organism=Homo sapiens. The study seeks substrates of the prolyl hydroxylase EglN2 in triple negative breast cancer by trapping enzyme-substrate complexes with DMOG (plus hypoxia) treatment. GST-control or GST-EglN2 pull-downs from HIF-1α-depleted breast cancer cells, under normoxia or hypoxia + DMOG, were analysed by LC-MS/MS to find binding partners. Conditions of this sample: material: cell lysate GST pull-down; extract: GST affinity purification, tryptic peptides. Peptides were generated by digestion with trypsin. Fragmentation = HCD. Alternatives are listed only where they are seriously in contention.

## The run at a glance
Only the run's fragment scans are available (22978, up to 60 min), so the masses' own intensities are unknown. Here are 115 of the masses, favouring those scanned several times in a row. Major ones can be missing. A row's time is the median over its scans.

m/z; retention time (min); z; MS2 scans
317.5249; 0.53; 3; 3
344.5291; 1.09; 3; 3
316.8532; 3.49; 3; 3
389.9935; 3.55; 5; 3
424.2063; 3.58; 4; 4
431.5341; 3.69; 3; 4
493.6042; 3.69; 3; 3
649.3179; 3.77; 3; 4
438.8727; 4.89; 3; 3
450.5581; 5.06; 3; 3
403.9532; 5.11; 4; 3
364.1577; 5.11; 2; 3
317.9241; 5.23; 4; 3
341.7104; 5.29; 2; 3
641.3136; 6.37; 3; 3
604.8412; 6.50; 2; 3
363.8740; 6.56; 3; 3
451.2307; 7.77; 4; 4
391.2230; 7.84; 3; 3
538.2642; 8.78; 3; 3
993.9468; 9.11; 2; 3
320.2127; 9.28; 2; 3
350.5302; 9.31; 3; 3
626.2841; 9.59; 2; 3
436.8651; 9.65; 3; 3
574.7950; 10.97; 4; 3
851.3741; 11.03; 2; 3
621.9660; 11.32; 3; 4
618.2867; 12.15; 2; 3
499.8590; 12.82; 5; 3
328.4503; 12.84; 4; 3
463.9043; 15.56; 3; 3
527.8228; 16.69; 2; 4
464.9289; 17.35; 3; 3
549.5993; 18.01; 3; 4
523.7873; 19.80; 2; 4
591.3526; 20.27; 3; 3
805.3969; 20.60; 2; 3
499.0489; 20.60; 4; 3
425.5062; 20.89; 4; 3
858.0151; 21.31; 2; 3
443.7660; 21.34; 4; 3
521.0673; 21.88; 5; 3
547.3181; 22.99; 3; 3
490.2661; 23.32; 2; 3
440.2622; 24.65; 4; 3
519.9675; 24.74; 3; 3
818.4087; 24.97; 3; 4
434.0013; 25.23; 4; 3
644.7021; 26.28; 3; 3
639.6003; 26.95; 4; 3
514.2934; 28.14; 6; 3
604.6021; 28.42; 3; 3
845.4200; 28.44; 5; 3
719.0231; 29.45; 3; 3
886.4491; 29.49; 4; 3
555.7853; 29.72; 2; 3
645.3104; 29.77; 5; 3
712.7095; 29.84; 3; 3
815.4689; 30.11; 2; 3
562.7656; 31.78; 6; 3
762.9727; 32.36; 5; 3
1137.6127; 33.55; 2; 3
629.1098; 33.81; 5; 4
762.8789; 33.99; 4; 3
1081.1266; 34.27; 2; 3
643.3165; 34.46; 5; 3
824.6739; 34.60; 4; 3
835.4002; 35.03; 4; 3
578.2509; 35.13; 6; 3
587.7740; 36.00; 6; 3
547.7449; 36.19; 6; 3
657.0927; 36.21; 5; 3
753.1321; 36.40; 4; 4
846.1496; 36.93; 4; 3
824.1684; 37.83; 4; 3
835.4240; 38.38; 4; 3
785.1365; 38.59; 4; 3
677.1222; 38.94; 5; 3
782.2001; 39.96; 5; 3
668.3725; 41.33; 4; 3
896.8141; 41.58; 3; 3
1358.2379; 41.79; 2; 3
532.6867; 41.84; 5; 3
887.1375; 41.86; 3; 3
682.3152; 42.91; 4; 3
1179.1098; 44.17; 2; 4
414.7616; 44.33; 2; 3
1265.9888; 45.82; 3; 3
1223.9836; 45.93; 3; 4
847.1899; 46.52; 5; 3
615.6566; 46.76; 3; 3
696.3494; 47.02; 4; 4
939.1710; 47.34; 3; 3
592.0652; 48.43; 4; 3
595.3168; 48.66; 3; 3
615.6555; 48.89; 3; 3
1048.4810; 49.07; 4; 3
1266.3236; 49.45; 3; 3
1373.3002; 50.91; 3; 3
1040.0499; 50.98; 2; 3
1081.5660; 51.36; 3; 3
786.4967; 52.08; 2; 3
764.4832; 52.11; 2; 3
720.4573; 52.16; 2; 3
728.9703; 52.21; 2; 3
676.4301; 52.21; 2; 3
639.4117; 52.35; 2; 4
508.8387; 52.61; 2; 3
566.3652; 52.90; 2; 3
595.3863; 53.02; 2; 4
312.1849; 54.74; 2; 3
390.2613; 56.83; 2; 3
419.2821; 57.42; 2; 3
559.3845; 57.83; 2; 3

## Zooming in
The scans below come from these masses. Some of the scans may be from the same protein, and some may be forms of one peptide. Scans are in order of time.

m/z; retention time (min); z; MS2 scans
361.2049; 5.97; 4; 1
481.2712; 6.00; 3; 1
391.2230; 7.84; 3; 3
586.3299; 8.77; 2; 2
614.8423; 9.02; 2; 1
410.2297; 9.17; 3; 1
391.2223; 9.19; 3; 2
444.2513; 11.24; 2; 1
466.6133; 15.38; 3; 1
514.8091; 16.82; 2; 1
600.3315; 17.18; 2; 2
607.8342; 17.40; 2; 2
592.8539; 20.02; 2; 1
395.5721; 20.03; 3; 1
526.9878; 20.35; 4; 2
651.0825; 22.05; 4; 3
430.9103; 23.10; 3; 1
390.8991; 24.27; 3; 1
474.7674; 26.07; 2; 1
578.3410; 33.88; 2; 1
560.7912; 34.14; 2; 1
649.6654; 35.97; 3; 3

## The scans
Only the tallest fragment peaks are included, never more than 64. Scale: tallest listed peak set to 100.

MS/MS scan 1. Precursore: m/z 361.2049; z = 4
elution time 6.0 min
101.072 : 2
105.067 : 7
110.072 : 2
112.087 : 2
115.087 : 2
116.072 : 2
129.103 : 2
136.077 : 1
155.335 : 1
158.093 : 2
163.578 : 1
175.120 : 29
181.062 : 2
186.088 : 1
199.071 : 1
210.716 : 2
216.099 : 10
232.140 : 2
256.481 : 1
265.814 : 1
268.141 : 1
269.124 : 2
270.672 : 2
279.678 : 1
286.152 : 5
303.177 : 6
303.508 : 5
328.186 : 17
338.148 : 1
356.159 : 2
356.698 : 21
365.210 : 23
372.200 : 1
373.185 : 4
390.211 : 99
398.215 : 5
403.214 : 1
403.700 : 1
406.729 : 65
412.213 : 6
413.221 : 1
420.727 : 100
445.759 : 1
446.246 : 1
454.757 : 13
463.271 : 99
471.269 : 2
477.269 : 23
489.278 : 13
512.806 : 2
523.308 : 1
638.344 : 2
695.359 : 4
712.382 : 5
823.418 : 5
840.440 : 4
Peaks accounted for: 101.072 Imm-Q, 112.087 Imm-R-NH3, 136.077 b3^2+, 158.093 y1-NH3, 175.120 y1, 186.088 internal-GQ, 216.099 internal-SQ, 270.672 b5^2+, 286.152 y2-NH3, 303.177 y2, 328.186 b6^2+, 356.698 b7^2+, 372.200 y3-H2O, 373.185 y3-NH3, 390.211 y3, 412.213 b8-NH3^2+, 420.727 b8^2+, 471.269 y4-H2O, 477.269 b9^2+, 489.278 y4, 523.308 b5-NH3, 638.344 b6-NH3, 695.359 b7-NH3, 712.382 b7, 823.418 b8-NH3, 840.440 b8
Putative peptide: GGRLRDGQLVSQR (99%)

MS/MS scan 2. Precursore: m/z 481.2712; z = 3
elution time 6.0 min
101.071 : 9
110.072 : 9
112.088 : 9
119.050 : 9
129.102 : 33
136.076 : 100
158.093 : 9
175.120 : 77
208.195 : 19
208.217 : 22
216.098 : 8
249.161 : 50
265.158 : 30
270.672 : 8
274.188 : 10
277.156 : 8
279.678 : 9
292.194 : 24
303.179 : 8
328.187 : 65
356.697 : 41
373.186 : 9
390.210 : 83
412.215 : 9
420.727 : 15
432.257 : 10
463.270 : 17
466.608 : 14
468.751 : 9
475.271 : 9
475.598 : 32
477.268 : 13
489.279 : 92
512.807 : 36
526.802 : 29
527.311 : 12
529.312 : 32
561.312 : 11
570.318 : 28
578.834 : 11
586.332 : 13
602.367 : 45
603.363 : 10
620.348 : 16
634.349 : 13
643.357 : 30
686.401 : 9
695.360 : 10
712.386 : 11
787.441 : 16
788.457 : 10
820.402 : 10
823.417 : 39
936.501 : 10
The same neutral mass as scan 1, in a different charge state and at about the same time. Recurring here: that scan's b7, b7^2+, b8^2+, b9^2+, y1, y2, y3 and y4.
Peaks accounted for: 101.071 Imm-Q, 112.088 Imm-R-NH3, 158.093 y1-NH3, 175.120 y1, 216.098 internal-SQ, 270.672 b5^2+, 303.179 y2, 328.187 b6^2+, 356.697 b7^2+, 373.186 y3-NH3, 390.210 y3, 412.215 b8-NH3^2+, 420.727 b8^2+, 468.751 b9-NH3^2+, 475.271 p-H2O^3+, 475.598 p-NH3^3+, 477.268 b9^2+, 489.279 y4, 526.802 b10^2+, 561.312 b11-H2O^2+, 570.318 b11^2+, 586.332 y10^2+, 602.367 y5, 634.349 b12^2+, 695.360 b7-NH3, 712.386 b7, 787.441 y7, 823.417 b8-NH3, 936.501 b9-NH3
Putative peptide: GGRLRDGQLVSQR (99%)

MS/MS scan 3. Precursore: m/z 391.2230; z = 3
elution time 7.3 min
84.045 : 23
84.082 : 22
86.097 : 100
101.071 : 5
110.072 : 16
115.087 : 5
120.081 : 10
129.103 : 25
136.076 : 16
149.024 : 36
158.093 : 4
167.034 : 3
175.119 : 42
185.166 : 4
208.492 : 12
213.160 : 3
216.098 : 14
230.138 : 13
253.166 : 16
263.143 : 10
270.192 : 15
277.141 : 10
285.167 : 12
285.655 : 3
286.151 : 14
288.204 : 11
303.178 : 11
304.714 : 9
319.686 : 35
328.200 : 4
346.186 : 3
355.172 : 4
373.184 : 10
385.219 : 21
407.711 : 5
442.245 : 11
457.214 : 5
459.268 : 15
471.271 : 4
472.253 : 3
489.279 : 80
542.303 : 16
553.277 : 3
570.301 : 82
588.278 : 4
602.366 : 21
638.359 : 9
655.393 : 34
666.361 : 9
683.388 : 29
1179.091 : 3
Compared with scan 1, the neutral mass is about 270.14 Da lighter. Shared peaks include scan 1's y1, y2 and y4. Shifted by that mass, divided by the ion's charge: scan 1's b7 to 442.245 (b4 here), b8 to 570.301 (b5 here), b8^2+ to 285.655 (b5^2+ here).
Peaks accounted for: 84.045 Imm-Q-NH3, 86.097 Imm-L/I, 101.071 Imm-Q, 158.093 y1-NH3, 175.119 y1, 185.166 internal-LV-CO, 213.160 internal-LV, 216.098 internal-SQ, 253.166 b2-NH3, 270.192 b2, 277.141 b5-NH3^2+, 285.167 y2-H2O, 285.655 b5^2+, 286.151 y2-NH3, 303.178 y2, 373.184 y3-NH3, 385.219 b3, 442.245 b4, 457.214 internal-RDGQ, 471.271 y4-H2O, 472.253 y4-NH3, 489.279 y4, 542.303 a5, 553.277 b5-NH3, 570.301 b5, 602.366 y5, 655.393 a6, 666.361 b6-NH3, 683.388 b6
Putative peptide: LRDGQLVSQR (99%)

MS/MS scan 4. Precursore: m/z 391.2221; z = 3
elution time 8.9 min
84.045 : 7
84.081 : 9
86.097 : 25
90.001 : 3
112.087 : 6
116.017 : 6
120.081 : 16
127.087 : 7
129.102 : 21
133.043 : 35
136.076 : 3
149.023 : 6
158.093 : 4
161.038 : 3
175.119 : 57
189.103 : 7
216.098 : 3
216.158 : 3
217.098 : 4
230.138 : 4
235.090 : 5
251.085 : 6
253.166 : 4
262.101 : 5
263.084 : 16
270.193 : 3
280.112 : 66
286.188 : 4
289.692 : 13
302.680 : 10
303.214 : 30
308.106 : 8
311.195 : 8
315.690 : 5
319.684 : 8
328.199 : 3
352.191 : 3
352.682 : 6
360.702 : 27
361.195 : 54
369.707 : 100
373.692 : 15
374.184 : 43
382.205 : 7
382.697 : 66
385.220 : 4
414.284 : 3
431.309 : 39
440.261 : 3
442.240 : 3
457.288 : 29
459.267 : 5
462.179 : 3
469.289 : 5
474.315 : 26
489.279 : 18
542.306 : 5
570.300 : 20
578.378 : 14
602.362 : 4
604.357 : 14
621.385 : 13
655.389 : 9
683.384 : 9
The same precursor as scan 3, but 2 min later. The peaks in common include scan 3's b2, b3, b4, b5, b6, y1, y4 and y5.
Peaks accounted for: 84.045 Imm-Q-NH3, 86.097 Imm-L/I, 112.087 Imm-R-NH3, 127.087 b2-NH3^2+, 158.093 y1-NH3, 175.119 y1, 253.166 b2-NH3, 270.193 b2, 385.220 b3, 442.240 b4, 489.279 y4, 542.306 a5, 570.300 b5, 602.362 y5, 655.389 a6, 683.384 b6
Putative peptide: LRDGQLVSQR (99%)

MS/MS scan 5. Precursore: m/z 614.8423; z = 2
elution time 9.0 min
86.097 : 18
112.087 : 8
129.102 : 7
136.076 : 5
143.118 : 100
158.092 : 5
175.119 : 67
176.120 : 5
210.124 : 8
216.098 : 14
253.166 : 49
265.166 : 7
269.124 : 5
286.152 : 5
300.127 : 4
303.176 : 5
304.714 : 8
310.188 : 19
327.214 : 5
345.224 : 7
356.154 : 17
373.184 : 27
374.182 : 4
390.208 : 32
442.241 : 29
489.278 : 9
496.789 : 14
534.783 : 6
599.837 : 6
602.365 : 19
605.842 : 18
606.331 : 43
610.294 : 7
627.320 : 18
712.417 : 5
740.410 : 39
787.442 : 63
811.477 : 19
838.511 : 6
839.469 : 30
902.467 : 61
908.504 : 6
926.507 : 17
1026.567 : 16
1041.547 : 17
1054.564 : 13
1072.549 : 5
Relative to scan 3, this peptide measures about 57.02 Da heavier. The peaks in common include scan 3's y1, y2, y4 and y5. Moved by the same mass: scan 3's b2 to 327.214, b3 to 442.241, b5 to 627.320, b6 to 740.410.
Peaks accounted for: 86.097 Imm-L/I, 112.087 Imm-R-NH3, 143.118 a1, 158.092 y1-NH3, 175.119 y1, 176.120 y1 M+1, 216.098 internal-SQ, 286.152 y2-NH3, 303.176 y2, 310.188 b2-NH3, 327.214 b2, 373.184 y3-NH3, 390.208 y3, 442.241 b3, 489.278 y4, 602.365 y5, 605.842 p-H2O^2+, 606.331 p-NH3^2+, 610.294 b5-NH3, 627.320 b5, 712.417 y6-H2O, 740.410 b6, 787.442 y7, 811.477 a7, 839.469 b7, 902.467 y8, 908.504 b8-H2O, 926.507 b8, 1026.567 a9, 1041.547 y9-NH3, 1054.564 b9
Putative peptide: [Carbamidomethyl]-LRDGQLVSQR (75%)

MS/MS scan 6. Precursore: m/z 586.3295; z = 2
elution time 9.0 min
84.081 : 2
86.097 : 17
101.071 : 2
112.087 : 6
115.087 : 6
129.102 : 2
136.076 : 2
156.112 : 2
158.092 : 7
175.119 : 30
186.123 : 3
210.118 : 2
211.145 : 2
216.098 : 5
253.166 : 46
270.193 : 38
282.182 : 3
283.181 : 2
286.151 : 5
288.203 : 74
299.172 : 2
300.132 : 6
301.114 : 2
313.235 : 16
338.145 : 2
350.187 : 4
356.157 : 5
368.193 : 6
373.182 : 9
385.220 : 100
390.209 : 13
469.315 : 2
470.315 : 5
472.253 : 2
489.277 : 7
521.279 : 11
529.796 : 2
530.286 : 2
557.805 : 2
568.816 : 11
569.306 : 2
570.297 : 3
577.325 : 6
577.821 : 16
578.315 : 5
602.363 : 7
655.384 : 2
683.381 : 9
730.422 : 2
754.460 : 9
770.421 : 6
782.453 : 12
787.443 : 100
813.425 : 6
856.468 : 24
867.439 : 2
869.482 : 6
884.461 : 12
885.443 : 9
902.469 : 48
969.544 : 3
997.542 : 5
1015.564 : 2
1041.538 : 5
The same neutral mass as scan 4, at another charge and at about the same time. The peaks in common include that scan's b2, b3, b5, b6, y1, y4 and y5.
Peaks accounted for: 86.097 Imm-L/I, 101.071 Imm-Q, 112.087 Imm-R-NH3, 158.092 y1-NH3, 175.119 y1, 216.098 internal-SQ, 253.166 b2-NH3, 270.193 b2, 286.151 y2-NH3, 299.172 internal-GQL, 301.114 internal-DGQ, 368.193 b3-NH3, 373.182 y3-NH3, 385.220 b3, 390.209 y3, 472.253 y4-NH3, 489.277 y4, 521.279 y9-NH3^2+, 570.297 b5, 577.325 p-H2O^2+, 577.821 p-NH3^2+, 602.363 y5, 655.384 a6, 683.381 b6, 730.422 y6, 754.460 a7, 770.421 y7-NH3, 782.453 b7, 787.443 y7, 869.482 b8, 884.461 y8-H2O, 885.443 y8-NH3, 902.469 y8, 969.544 a9, 997.542 b9, 1041.538 y9-NH3
Putative peptide: LRDGQLVSQR (99%)

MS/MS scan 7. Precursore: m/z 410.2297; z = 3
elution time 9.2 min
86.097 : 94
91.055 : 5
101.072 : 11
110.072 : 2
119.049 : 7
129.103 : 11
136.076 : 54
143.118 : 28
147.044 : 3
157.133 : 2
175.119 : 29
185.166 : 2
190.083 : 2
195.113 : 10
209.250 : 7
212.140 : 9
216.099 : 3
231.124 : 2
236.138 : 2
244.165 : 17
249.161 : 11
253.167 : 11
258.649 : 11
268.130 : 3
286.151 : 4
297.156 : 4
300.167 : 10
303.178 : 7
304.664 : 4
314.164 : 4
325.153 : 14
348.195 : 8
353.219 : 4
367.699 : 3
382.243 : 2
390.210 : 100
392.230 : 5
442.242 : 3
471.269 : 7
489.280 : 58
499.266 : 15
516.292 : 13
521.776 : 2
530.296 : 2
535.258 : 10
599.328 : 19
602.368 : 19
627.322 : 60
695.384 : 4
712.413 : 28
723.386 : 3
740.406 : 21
Peaks accounted for: 86.097 Imm-L/I, 101.072 Imm-Q, 175.119 y1, 216.099 internal-SQ, 236.138 y4-H2O^2+, 253.167 b2-NH3, 286.151 y2-NH3, 303.178 y2, 314.164 b5^2+, 390.210 y3, 442.242 b3, 471.269 y4-H2O, 489.280 y4, 499.266 b4, 599.328 a5, 602.368 y5, 627.322 b5, 712.413 y6-H2O, 723.386 b6-NH3, 740.406 b6
Putative peptide: LRD[Carbamidomethyl]GQLVSQR (45%); else [Carbamidomethyl]-LRDGQLVSQR (30%)
Positional isomers that this scan does not fully resolve.

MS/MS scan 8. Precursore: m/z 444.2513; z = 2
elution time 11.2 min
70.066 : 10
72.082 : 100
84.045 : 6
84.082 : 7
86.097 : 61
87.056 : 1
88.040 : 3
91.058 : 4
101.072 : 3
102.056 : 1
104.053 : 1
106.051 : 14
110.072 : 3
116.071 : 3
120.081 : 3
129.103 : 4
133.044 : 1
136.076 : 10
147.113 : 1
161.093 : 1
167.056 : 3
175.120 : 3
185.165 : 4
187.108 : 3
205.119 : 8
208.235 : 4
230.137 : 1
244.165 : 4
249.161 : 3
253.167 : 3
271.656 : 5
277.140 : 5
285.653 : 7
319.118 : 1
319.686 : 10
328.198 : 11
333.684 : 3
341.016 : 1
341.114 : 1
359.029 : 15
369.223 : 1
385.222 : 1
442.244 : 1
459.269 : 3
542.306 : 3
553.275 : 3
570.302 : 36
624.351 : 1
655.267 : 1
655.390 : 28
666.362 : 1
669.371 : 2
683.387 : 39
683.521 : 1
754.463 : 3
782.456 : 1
Relative to scan 6, this peptide measures about 284.16 Da lighter. The peaks in common include that scan's b3, b5, b6 and b7. Shifted by that mass: that scan's y3 to 106.051 (y1 here), y4 to 205.119 (y2 here).
Peaks accounted for: 72.082 Imm-V, 84.045 Imm-Q-NH3, 86.097 Imm-L/I, 88.040 y1-H2O, 101.072 Imm-Q, 106.051 y1, 187.108 y2-H2O, 205.119 y2, 253.167 b2-NH3, 277.140 b5-NH3^2+, 285.653 b5^2+, 333.684 b6-NH3^2+, 385.222 b3, 442.244 b4, 542.306 a5, 553.275 b5-NH3, 570.302 b5, 655.390 a6, 666.362 b6-NH3, 683.387 b6, 754.463 a7, 782.456 b7
Putative peptide: LRDGQLVS (98%)

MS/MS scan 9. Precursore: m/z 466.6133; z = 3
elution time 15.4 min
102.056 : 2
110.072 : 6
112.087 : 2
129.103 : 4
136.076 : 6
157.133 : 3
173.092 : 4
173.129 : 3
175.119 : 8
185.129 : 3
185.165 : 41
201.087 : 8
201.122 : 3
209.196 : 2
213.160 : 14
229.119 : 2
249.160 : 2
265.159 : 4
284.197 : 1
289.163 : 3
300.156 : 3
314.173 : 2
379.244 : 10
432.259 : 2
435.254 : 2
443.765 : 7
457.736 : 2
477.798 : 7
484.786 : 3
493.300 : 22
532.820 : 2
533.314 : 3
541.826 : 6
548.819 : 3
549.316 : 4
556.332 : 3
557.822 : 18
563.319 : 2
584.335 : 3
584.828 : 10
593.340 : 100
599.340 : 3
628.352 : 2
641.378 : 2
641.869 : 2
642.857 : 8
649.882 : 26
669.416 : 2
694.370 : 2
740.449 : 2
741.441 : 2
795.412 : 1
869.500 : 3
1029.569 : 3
Peaks accounted for: 102.056 Imm-E, 112.087 Imm-R-NH3, 157.133 internal-LA-CO, 173.092 internal-AE-CO, 175.119 y1, 185.129 internal-LA, 185.165 a2, 201.087 internal-AE, 201.122 internal-EV-CO, 213.160 b2, 229.119 internal-EV, 284.197 b3, 289.163 y3, 300.156 internal-AEV, 314.173 internal-LAE, 379.244 y7^2+, 435.254 y8-NH3^2+, 443.765 y8^2+, 484.786 y9-NH3^2+, 493.300 y9^2+, 548.819 y10-H2O^2+, 549.316 y10-H2O^2+ M+1, 556.332 y5-NH3, 557.822 y10^2+, 584.335 y11-H2O^2+, 584.828 y11-NH3^2+, 593.340 y11^2+, 649.882 y12^2+, 669.416 y6-NH3, 740.449 y7-NH3, 869.500 y8-NH3
Putative peptide: VLAEVEALKRGGR (99%)

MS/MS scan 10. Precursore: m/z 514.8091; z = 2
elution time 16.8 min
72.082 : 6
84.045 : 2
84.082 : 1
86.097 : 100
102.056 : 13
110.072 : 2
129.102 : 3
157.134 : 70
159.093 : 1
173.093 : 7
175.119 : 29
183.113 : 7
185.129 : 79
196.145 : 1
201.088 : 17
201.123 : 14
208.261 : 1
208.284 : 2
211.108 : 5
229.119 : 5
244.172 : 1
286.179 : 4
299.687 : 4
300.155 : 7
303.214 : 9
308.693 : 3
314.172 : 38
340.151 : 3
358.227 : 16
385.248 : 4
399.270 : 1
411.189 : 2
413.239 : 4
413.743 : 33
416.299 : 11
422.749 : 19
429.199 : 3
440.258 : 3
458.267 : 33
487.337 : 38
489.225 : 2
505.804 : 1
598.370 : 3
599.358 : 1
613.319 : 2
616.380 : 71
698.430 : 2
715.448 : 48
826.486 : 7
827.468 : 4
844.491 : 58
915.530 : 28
Peaks accounted for: 72.082 Imm-V, 84.045 Imm-E-H2O, 84.082 Imm-K-NH3, 86.097 Imm-L/I, 102.056 Imm-E, 157.134 a2, 173.093 internal-AE-CO, 175.119 y1, 185.129 b2, 201.088 internal-AE, 201.123 internal-EV-CO, 211.108 internal-EV-H2O, 229.119 internal-EV, 244.172 y4^2+, 286.179 a3, 299.687 y5-H2O^2+, 300.155 internal-AEV, 303.214 y2, 308.693 y5^2+, 314.172 b3, 358.227 y6^2+, 385.248 a4, 399.270 y3-NH3, 413.239 b4, 413.743 y7-H2O^2+, 416.299 y3, 422.749 y7^2+, 429.199 internal-AEVE, 458.267 y8^2+, 487.337 y4, 505.804 p-H2O^2+, 598.370 y5-H2O, 599.358 y5-NH3, 613.319 b6, 616.380 y5, 715.448 y6, 826.486 y7-H2O, 827.468 y7-NH3, 844.491 y7, 915.530 y8
Putative peptide: LAEVEALKR (99%)

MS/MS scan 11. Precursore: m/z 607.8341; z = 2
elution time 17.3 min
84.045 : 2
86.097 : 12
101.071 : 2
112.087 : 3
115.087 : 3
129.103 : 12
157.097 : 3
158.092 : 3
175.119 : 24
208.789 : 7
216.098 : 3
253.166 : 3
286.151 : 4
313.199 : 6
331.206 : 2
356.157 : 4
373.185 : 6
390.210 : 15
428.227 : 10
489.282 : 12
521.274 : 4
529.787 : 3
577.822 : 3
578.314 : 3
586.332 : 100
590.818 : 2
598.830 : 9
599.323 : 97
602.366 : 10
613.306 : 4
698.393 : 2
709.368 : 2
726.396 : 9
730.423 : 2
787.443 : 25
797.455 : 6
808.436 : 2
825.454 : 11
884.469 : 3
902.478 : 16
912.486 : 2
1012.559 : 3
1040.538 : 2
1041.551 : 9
Against scan 3, the neutral mass is about 43.01 Da heavier. Recurring here: that scan's y1, y4 and y5. Shifted by that mass: scan 3's b2 to 313.199, b3 to 428.227, b5 to 613.306, b6 to 726.396.
Peaks accounted for: 84.045 Imm-Q-NH3, 86.097 Imm-L/I, 101.071 Imm-Q, 112.087 Imm-R-NH3, 129.103 a1, 157.097 b1, 158.092 y1-NH3, 175.119 y1, 216.098 internal-SQ, 286.151 y2-NH3, 313.199 b2, 373.185 y3-NH3, 390.210 y3, 428.227 b3, 489.282 y4, 521.274 y9-NH3^2+, 529.787 y9^2+, 598.830 p-H2O^2+, 599.323 p-NH3^2+, 602.366 y5, 613.306 b5, 698.393 a6, 709.368 b6-NH3, 726.396 b6, 730.423 y6, 787.443 y7, 808.436 b7-NH3, 825.454 b7, 884.469 y8-H2O, 902.478 y8, 912.486 b8, 1012.559 a9, 1040.538 b9, 1041.551 y9-NH3
Putative peptide: [Carbamyl]-LRDGQLVSQR (85%)

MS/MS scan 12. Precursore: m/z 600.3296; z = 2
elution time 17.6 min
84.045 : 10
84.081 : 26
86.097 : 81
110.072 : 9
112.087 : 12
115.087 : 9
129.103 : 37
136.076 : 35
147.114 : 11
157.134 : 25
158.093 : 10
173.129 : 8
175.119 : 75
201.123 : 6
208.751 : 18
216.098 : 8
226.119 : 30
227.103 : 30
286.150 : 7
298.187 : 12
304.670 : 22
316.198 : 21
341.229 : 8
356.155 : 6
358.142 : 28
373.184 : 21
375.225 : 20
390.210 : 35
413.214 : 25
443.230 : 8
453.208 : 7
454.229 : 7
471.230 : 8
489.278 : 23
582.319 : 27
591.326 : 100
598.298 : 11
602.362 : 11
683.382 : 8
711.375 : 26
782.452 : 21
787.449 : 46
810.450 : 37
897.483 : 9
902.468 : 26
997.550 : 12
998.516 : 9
Against scan 3, this peptide measures about 28.00 Da heavier. Shared peaks include that scan's y1, y4 and y5. Shifted by that mass: that scan's b2 to 298.187, b3 to 413.214, b5 to 598.298, b6 to 711.375.
Peaks accounted for: 84.045 Imm-Q-NH3, 86.097 Imm-L/I, 112.087 Imm-R-NH3, 158.093 y1-NH3, 175.119 y1, 216.098 internal-SQ, 286.150 y2-NH3, 298.187 b2, 373.184 y3-NH3, 390.210 y3, 413.214 b3, 443.230 y8-NH3^2+, 453.208 b4-NH3, 489.278 y4, 591.326 p-H2O^2+, 598.298 b5, 602.362 y5, 683.382 a6, 711.375 b6, 782.452 a7, 787.449 y7, 810.450 b7, 897.483 b8, 902.468 y8
Putative peptide: [Formyl]-LRDGQLVSQR (85%)

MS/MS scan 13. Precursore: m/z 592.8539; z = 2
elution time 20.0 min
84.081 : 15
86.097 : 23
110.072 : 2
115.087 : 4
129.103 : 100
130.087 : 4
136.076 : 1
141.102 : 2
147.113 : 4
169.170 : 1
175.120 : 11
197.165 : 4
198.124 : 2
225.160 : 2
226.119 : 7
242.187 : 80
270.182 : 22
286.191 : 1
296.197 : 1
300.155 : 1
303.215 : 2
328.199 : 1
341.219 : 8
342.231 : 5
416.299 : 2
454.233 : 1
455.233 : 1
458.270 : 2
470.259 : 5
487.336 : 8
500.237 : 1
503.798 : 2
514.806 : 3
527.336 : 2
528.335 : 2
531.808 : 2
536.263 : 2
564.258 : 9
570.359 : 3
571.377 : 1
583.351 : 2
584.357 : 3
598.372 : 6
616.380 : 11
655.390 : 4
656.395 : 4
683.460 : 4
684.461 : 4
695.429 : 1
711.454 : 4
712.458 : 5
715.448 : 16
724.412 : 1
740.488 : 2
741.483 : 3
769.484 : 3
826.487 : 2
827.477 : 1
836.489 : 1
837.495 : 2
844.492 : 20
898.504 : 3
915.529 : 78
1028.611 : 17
Against scan 10, this peptide measures about 156.09 Da heavier. Shared peaks include that scan's y2, y3, y4, y5, y6, y7, y8 and y8^2+. Moved by the same mass: scan 10's b2 to 341.219 (b3 here), b3 to 470.259 (b4 here).
Peaks accounted for: 84.081 Imm-K-NH3, 86.097 Imm-L/I, 129.103 a1, 175.120 y1, 242.187 a2, 270.182 b2, 286.191 y2-NH3, 300.155 internal-AEV, 303.215 y2, 341.219 b3, 416.299 y3, 458.270 y8^2+, 470.259 b4, 487.336 y4, 514.806 y9^2+, 598.372 y5-H2O, 616.380 y5, 715.448 y6, 826.487 y7-H2O, 844.492 y7, 898.504 y8-NH3, 915.529 y8, 1028.611 y9
Putative peptide: [Carbamidomethyl]-VLAEVEALKR (85%)

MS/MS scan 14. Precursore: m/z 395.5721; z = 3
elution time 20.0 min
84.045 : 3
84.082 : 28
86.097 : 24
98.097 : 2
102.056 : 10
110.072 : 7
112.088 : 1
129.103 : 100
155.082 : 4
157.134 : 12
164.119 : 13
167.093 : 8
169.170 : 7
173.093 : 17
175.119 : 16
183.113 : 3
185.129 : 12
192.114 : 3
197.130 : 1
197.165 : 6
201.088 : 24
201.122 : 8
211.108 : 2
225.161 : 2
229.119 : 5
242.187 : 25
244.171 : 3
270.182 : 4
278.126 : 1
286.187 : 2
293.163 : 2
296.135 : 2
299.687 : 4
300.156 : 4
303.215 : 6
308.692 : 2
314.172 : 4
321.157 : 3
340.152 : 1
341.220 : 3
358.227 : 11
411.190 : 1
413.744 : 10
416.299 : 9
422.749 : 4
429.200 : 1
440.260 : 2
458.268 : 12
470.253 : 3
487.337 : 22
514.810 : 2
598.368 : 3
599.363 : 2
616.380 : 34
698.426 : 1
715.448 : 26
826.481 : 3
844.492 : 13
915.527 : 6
The same neutral mass as scan 13, in a different charge state and at about the same time. The peaks in common include that scan's y3, y4, y5, y6, y7, y8, y8^2+ and y9^2+.
Peaks accounted for: 84.045 Imm-E-H2O, 84.082 Imm-K-NH3, 86.097 Imm-L/I, 102.056 Imm-E, 112.088 Imm-R-NH3, 129.103 a1, 157.134 internal-LA-CO, 173.093 internal-AE-CO, 175.119 y1, 185.129 internal-LA, 201.088 internal-AE, 201.122 internal-EV-CO, 211.108 internal-EV-H2O, 229.119 internal-EV, 242.187 a2, 244.171 y4^2+, 270.182 b2, 286.187 y2-NH3, 299.687 y5-H2O^2+, 300.156 internal-AEV, 303.215 y2, 308.692 y5^2+, 314.172 internal-LAE, 341.220 b3, 358.227 y6^2+, 413.744 y7-H2O^2+, 416.299 y3, 422.749 y7^2+, 429.200 internal-AEVE, 458.268 y8^2+, 487.337 y4, 514.810 y9^2+, 598.368 y5-H2O, 616.380 y5, 698.426 y6-NH3, 715.448 y6, 826.481 y7-H2O, 844.492 y7, 915.527 y8
Putative peptide: [Carbamidomethyl]-VLAEVEALKR (90%)

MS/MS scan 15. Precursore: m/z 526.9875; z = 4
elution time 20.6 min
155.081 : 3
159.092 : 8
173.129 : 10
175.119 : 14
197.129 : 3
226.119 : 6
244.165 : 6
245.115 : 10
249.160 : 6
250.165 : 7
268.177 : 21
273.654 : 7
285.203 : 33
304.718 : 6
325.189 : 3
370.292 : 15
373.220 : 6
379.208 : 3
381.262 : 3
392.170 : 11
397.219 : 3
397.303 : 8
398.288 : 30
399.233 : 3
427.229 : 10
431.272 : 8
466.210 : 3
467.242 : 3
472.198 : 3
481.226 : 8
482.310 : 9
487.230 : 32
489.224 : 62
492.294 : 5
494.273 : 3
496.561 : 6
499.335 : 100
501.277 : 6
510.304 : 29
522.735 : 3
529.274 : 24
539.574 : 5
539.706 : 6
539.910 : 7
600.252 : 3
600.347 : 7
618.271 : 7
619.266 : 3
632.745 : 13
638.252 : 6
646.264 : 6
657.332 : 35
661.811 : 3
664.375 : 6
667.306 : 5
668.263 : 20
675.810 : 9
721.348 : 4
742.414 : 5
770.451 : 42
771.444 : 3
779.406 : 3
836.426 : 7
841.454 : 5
Peaks accounted for: 159.092 Imm-W, 173.129 a2, 175.119 y1, 245.115 y4^2+, 392.170 y3, 397.219 b4-NH3, 472.198 y4-NH3, 489.224 y4, 496.561 b13^3+, 501.277 a5, 522.735 p-NH3^4+, 529.274 b5, 539.574 b14^3+, 539.706 y9^2+, 539.910 b14^3+ M+1, 600.252 y5-H2O, 618.271 y5, 632.745 y10^2+, 657.332 b6, 668.263 y11^2+, 675.810 b12^2+, 841.454 b8
Putative peptide: SIRGDQIAWVEGHEPGC[Carbamidomethyl]R with a calcium ion in place of two protons (+37.947 Da); the site is not settled (90%)

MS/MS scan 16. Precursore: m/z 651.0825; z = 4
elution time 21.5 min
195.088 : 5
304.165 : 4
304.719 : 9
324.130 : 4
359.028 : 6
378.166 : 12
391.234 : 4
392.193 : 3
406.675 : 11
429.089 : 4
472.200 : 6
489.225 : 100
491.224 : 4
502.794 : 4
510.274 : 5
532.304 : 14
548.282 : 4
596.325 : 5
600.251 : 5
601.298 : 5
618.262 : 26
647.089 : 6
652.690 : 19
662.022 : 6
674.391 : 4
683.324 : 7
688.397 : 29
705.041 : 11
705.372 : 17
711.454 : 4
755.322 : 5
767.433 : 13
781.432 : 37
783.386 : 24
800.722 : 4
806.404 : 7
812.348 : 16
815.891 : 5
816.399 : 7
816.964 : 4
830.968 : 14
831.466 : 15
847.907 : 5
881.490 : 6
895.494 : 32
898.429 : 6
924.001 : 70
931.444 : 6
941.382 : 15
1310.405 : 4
Relative to scan 15, this peptide measures about 496.38 Da heavier. Shared peaks include scan 15's y4 and y5. Shifted by that mass, divided by the ion's charge: that scan's b12^2+ to 924.001 (b17^2+ here), b13^3+ to 662.022 (b18^3+ here), b14^3+ to 705.041 (b19^3+ here).
Peaks accounted for: 195.088 internal-GH, 324.130 internal-EGH, 378.166 y6^2+, 406.675 y7^2+, 472.200 y4-NH3, 489.225 y4, 532.304 b10^2+, 596.325 b11^2+, 600.251 y5-H2O, 618.262 y5, 662.022 b18^3+, 688.397 b13^2+, 705.041 b19^3+, 705.372 b19^3+ M+1, 755.322 y6, 781.432 b14^2+, 806.404 y21^3+, 812.348 y7, 830.968 b15^2+, 831.466 b15^2+ M+1, 895.494 b16^2+, 924.001 b17^2+, 941.382 y8
Putative peptide: AIPPRSIRGDQIAWVEGHEPGC[Carbamidomethyl]R (90%)

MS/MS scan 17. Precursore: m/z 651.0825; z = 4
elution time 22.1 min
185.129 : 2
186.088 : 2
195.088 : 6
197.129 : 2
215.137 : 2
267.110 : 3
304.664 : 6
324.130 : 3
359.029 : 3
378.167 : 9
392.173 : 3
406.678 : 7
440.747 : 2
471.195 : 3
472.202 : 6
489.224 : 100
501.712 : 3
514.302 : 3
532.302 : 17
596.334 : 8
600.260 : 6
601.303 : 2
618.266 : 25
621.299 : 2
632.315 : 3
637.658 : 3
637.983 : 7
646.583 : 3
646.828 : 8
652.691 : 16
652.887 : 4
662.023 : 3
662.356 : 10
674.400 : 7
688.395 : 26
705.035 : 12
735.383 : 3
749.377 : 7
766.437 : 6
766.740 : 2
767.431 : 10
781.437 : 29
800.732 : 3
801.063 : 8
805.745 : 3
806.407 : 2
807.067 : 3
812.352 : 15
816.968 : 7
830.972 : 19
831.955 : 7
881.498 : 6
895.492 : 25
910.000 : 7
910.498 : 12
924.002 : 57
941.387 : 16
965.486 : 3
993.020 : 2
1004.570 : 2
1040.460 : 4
The same precursor as scan 16. Shared peaks include that scan's b19^3+, y4, y5, y6^2+, y7, y7^2+, y8 and y21^3+.
Peaks accounted for: 185.129 b2, 195.088 internal-GH, 267.110 internal-HE, 324.130 internal-EGH, 378.167 y6^2+, 392.173 y3, 406.678 y7^2+, 471.195 y8^2+, 472.202 y4-NH3, 489.224 y4, 532.302 b10^2+, 596.334 b11^2+, 600.260 y5-H2O, 618.266 y5, 646.583 p-H2O^4+, 646.828 p-NH3^4+, 662.023 b18^3+, 688.395 b13^2+, 705.035 b19^3+, 781.437 b14^2+, 806.407 y21^3+, 812.352 y7, 830.972 b15^2+, 895.492 b16^2+, 924.002 b17^2+, 941.387 y8, 1040.460 y9
Putative peptide: AIPPRSIRGDQIAWVEGHEPGC[Carbamidomethyl]R (99%)

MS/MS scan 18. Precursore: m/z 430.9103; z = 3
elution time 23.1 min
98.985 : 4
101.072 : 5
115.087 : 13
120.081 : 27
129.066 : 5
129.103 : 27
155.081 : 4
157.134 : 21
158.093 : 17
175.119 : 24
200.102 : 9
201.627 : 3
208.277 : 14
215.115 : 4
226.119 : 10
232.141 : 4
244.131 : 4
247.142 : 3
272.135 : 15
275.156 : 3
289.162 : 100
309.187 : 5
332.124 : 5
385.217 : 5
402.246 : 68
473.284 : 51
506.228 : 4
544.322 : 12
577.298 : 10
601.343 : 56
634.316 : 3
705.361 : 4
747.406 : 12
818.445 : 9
Peaks accounted for: 101.072 internal-GA-CO, 120.081 Imm-F, 129.066 internal-GA, 158.093 y1-NH3, 175.119 y1, 200.102 internal-GAA, 201.627 y4^2+, 215.115 y2-NH3, 232.141 y2, 244.131 internal-KD, 272.135 y3-NH3, 289.162 y3, 385.217 y4-NH3, 402.246 y4, 473.284 y5, 544.322 y6, 577.298 b5, 601.343 y7, 747.406 b7, 818.445 b8
Putative peptide: VKDSFLGAALGGR (95%)

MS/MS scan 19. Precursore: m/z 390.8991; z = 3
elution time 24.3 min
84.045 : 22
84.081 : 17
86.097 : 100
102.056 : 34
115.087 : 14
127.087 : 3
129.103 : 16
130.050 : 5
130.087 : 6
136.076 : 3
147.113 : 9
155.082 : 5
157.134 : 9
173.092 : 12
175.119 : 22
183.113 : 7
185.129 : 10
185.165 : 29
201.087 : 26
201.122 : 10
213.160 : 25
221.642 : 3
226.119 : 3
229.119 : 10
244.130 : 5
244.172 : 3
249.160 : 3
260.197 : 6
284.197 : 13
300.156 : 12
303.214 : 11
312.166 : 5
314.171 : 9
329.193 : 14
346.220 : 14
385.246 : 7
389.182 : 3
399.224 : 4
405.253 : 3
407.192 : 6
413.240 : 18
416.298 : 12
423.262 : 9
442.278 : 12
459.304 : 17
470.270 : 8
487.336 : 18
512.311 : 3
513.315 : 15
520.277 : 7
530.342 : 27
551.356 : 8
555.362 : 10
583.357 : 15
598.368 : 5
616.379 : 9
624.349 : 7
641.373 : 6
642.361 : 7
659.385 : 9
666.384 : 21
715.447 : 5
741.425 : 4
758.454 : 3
Compared with scan 9, this peptide measures about 227.14 Da lighter. The peaks in common include scan 9's b2, b3 and y1.
Peaks accounted for: 84.045 Imm-E-H2O, 86.097 Imm-L/I, 102.056 Imm-E, 157.134 internal-LA-CO, 173.092 internal-AE-CO, 175.119 y1, 185.129 internal-LA, 185.165 a2, 201.087 internal-AE, 201.122 internal-EV-CO, 213.160 b2, 221.642 y3-NH3^2+, 229.119 internal-EV, 284.197 b3, 300.156 internal-AEV, 314.171 internal-LAE, 329.193 y2-NH3, 346.220 y2, 385.246 a4, 413.240 b4, 442.278 y3-NH3, 459.304 y3, 512.311 b5, 513.315 y4-NH3, 530.342 y4, 641.373 y5-H2O, 642.361 y5-NH3, 659.385 y5, 741.425 y6-NH3, 758.454 y6
Putative peptide: VLAEVEALK[Carbamyl]R (90%)

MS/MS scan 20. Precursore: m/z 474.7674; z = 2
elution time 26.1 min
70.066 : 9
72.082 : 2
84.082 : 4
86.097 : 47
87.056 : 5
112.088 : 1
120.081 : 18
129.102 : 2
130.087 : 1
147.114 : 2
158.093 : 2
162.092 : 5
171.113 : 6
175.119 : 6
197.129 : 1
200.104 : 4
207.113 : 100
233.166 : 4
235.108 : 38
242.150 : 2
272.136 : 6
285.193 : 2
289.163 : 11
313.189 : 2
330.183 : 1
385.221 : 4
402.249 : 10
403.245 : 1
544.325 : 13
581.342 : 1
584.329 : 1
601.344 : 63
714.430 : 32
Relative to scan 18, the neutral mass is about 342.19 Da lighter. Recurring here: scan 18's y1, y3, y4, y6 and y7. Moved by the same mass: that scan's b5 to 235.108 (b2 here).
Peaks accounted for: 86.097 Imm-L/I, 112.088 Imm-R-NH3, 120.081 Imm-F, 158.093 y1-NH3, 171.113 internal-LG, 175.119 y1, 200.104 internal-GAA, 207.113 a2, 235.108 b2, 242.150 internal-LGA, 272.136 y3-NH3, 289.163 y3, 313.189 internal-LGAA, 330.183 b3-H2O, 385.221 y4-NH3, 402.249 y4, 544.325 y6, 601.344 y7, 714.430 y8
Putative peptide: SFLGAALGGR (99%)

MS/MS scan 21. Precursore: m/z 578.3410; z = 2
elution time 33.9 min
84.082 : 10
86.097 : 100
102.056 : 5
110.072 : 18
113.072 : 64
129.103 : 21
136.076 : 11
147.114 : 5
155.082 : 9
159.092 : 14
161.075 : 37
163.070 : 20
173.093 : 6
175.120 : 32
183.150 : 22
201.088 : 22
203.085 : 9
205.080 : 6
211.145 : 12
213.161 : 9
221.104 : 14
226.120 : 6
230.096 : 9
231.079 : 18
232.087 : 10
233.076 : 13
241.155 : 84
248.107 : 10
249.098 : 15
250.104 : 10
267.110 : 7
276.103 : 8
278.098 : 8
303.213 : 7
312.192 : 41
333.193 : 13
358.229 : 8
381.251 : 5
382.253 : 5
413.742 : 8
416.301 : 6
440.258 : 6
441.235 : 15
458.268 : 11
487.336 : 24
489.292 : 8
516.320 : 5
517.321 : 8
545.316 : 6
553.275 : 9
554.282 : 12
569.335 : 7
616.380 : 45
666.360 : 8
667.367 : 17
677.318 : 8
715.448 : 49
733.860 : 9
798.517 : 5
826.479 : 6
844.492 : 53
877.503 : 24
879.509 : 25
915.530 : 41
Relative to scan 13, the neutral mass is about 29.03 Da lighter. Recurring here: scan 13's y2, y3, y4, y5, y6, y7, y8 and y8^2+. Moved by the same mass: that scan's b2 to 241.155, b3 to 312.192, b4 to 441.235.
Peaks accounted for: 84.082 Imm-K-NH3, 86.097 Imm-L/I, 102.056 Imm-E, 173.093 internal-AE-CO, 175.120 y1, 201.088 internal-AE, 213.161 a2, 241.155 b2, 303.213 y2, 312.192 b3, 358.229 y6^2+, 413.742 y7-H2O^2+, 416.301 y3, 441.235 b4, 458.268 y8^2+, 487.336 y4, 569.335 p-H2O^2+, 616.380 y5, 715.448 y6, 826.479 y7-H2O, 844.492 y7, 915.530 y8
Putative peptide: [Formyl]-VLAEVEALKR (85%)

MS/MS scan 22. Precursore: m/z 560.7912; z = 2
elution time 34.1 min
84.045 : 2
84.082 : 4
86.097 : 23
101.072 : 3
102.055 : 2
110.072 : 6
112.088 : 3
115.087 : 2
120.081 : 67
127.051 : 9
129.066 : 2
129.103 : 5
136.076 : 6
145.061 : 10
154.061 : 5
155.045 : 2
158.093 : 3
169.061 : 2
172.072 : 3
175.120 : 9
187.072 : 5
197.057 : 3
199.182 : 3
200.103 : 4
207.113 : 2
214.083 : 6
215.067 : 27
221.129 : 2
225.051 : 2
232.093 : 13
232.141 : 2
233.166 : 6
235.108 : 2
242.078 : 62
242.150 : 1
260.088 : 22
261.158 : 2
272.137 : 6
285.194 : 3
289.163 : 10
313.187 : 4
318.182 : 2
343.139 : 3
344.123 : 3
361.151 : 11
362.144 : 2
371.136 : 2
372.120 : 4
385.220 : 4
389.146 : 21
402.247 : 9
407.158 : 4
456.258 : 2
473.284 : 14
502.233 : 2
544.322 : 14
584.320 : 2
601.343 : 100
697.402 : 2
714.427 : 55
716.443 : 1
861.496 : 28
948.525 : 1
Relative to scan 18, the neutral mass is about 170.14 Da lighter. The peaks in common include that scan's y1, y2, y3, y4, y5, y6 and y7. Shifted by that mass: that scan's b5 to 407.158 (b3 here).
Peaks accounted for: 86.097 Imm-L/I, 101.072 internal-GA-CO, 112.088 Imm-R-NH3, 120.081 Imm-F, 129.066 internal-GA, 145.061 a1, 158.093 y1-NH3, 175.120 y1, 200.103 internal-GAA, 207.113 internal-SF-CO, 232.093 a2, 232.141 y2, 233.166 internal-FL-CO, 235.108 internal-SF, 242.078 b2-H2O, 242.150 internal-LGA, 260.088 b2, 261.158 internal-FL, 272.137 y3-NH3, 289.163 y3, 313.187 internal-LGAA, 318.182 internal-FLG, 385.220 y4-NH3, 389.146 b3-H2O, 402.247 y4, 407.158 b3, 456.258 y5-NH3, 473.284 y5, 502.233 b4-H2O, 544.322 y6, 584.320 y7-NH3, 601.343 y7, 697.402 y8-NH3, 714.427 y8, 861.496 y9, 948.525 y10
Putative peptide: [Carbamidomethyl]-DSFLGAALGGR (65%); else D[Carbamidomethyl]SFLGAALGGR (25%)
Positional isomers that this scan does not fully resolve.

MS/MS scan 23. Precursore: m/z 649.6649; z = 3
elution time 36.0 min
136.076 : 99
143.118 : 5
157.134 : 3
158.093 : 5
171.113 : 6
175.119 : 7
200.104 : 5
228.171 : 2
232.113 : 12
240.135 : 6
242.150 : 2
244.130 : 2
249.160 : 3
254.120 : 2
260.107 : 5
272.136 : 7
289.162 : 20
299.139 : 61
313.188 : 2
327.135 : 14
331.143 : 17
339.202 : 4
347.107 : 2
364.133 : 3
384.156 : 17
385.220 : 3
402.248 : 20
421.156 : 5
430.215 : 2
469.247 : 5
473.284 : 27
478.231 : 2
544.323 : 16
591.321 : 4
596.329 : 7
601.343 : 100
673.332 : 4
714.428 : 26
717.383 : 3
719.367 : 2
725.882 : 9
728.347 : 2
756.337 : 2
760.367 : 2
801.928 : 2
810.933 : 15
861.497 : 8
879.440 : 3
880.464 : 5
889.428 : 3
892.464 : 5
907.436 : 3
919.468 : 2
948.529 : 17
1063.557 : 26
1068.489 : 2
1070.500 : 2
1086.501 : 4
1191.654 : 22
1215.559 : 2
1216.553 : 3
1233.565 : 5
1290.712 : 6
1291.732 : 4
Relative to scan 18, the neutral mass is about 656.26 Da heavier. Recurring here: scan 18's y1, y3, y4, y5, y6 and y7. Moved by the same mass: that scan's b5 to 1233.565 (b10 here).
Peaks accounted for: 136.076 Imm-Y, 143.118 internal-GI-CO, 158.093 y1-NH3, 171.113 internal-GI, 175.119 y1, 200.104 internal-GAA, 228.171 internal-VK, 232.113 internal-C[Carbamidomethyl]V-CO, 242.150 internal-LGA, 244.130 internal-KD, 260.107 internal-C[Carbamidomethyl]V, 272.136 y3-NH3, 289.162 y3, 299.139 a2, 313.188 internal-LGAA, 327.135 b2, 331.143 internal-GIC[Carbamidomethyl], 384.156 b3, 385.220 y4-NH3, 402.248 y4, 430.215 internal-GIC[Carbamidomethyl]V, 473.284 y5, 478.231 internal-KDSF, 544.323 y6, 596.329 y12^2+, 601.343 y7, 714.428 y8, 725.882 y14^2+, 728.347 a6, 756.337 b6, 801.928 y16-H2O^2+, 810.933 y16^2+, 861.497 y9, 892.464 y17^2+, 948.529 y10, 1063.557 y11, 1068.489 b9-H2O, 1086.501 b9, 1191.654 y12, 1215.559 b10-H2O, 1216.553 b10-H2O M+1, 1233.565 b10, 1290.712 y13
Putative peptide: YYGIC[Carbamidomethyl]VKDSFLGAALGGR (99%)

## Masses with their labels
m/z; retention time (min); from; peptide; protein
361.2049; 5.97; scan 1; GGRLRDGQLVSQR; EGLN2
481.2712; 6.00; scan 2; GGRLRDGQLVSQR; EGLN2
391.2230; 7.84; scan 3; LRDGQLVSQR; EGLN2
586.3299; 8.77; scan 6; LRDGQLVSQR; EGLN2
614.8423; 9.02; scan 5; [Carbamidomethyl]-LRDGQLVSQR (uncertain); EGLN2, if the peptide is right
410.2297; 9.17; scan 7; LRD[Carbamidomethyl]GQLVSQR (only a guess); EGLN2, if the peptide is right
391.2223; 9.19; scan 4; LRDGQLVSQR; EGLN2
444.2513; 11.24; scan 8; LRDGQLVS; EGLN2
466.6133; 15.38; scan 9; VLAEVEALKRGGR; EGLN2
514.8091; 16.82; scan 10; LAEVEALKR; EGLN2
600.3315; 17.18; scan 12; [Formyl]-LRDGQLVSQR; EGLN2
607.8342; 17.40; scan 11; [Carbamyl]-LRDGQLVSQR; EGLN2
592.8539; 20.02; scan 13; [Carbamidomethyl]-VLAEVEALKR; EGLN2
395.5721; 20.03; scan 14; [Carbamidomethyl]-VLAEVEALKR; EGLN2
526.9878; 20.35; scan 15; SIRGDQIAWVEGHEPGC[Carbamidomethyl]R and a calcium ion in place of two protons (+37.947 Da), position not fixed by the fragments; EGLN2
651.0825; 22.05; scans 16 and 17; AIPPRSIRGDQIAWVEGHEPGC[Carbamidomethyl]R; EGLN2
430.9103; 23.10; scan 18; VKDSFLGAALGGR; EGLN2
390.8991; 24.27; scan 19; VLAEVEALK[Carbamyl]R; EGLN2
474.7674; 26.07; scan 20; SFLGAALGGR; EGLN2
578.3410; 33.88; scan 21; [Formyl]-VLAEVEALKR; EGLN2
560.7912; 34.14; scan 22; [Carbamidomethyl]-DSFLGAALGGR (site uncertain); EGLN2
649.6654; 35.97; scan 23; YYGIC[Carbamidomethyl]VKDSFLGAALGGR; EGLN2

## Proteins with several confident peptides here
- Scans 1, 2, 3, 4, 6, 8, 9, 10, 11, 12, 13, 14, 15, 16, 17, 18, 19, 20, 21, 22 and 23: 12 peptides of Prolyl hydroxylase EGLN2 (EGLN2, Q96KS0). These scans cover residues 188-251 of its 407 residues. Scans 5 and 7 may belong here too.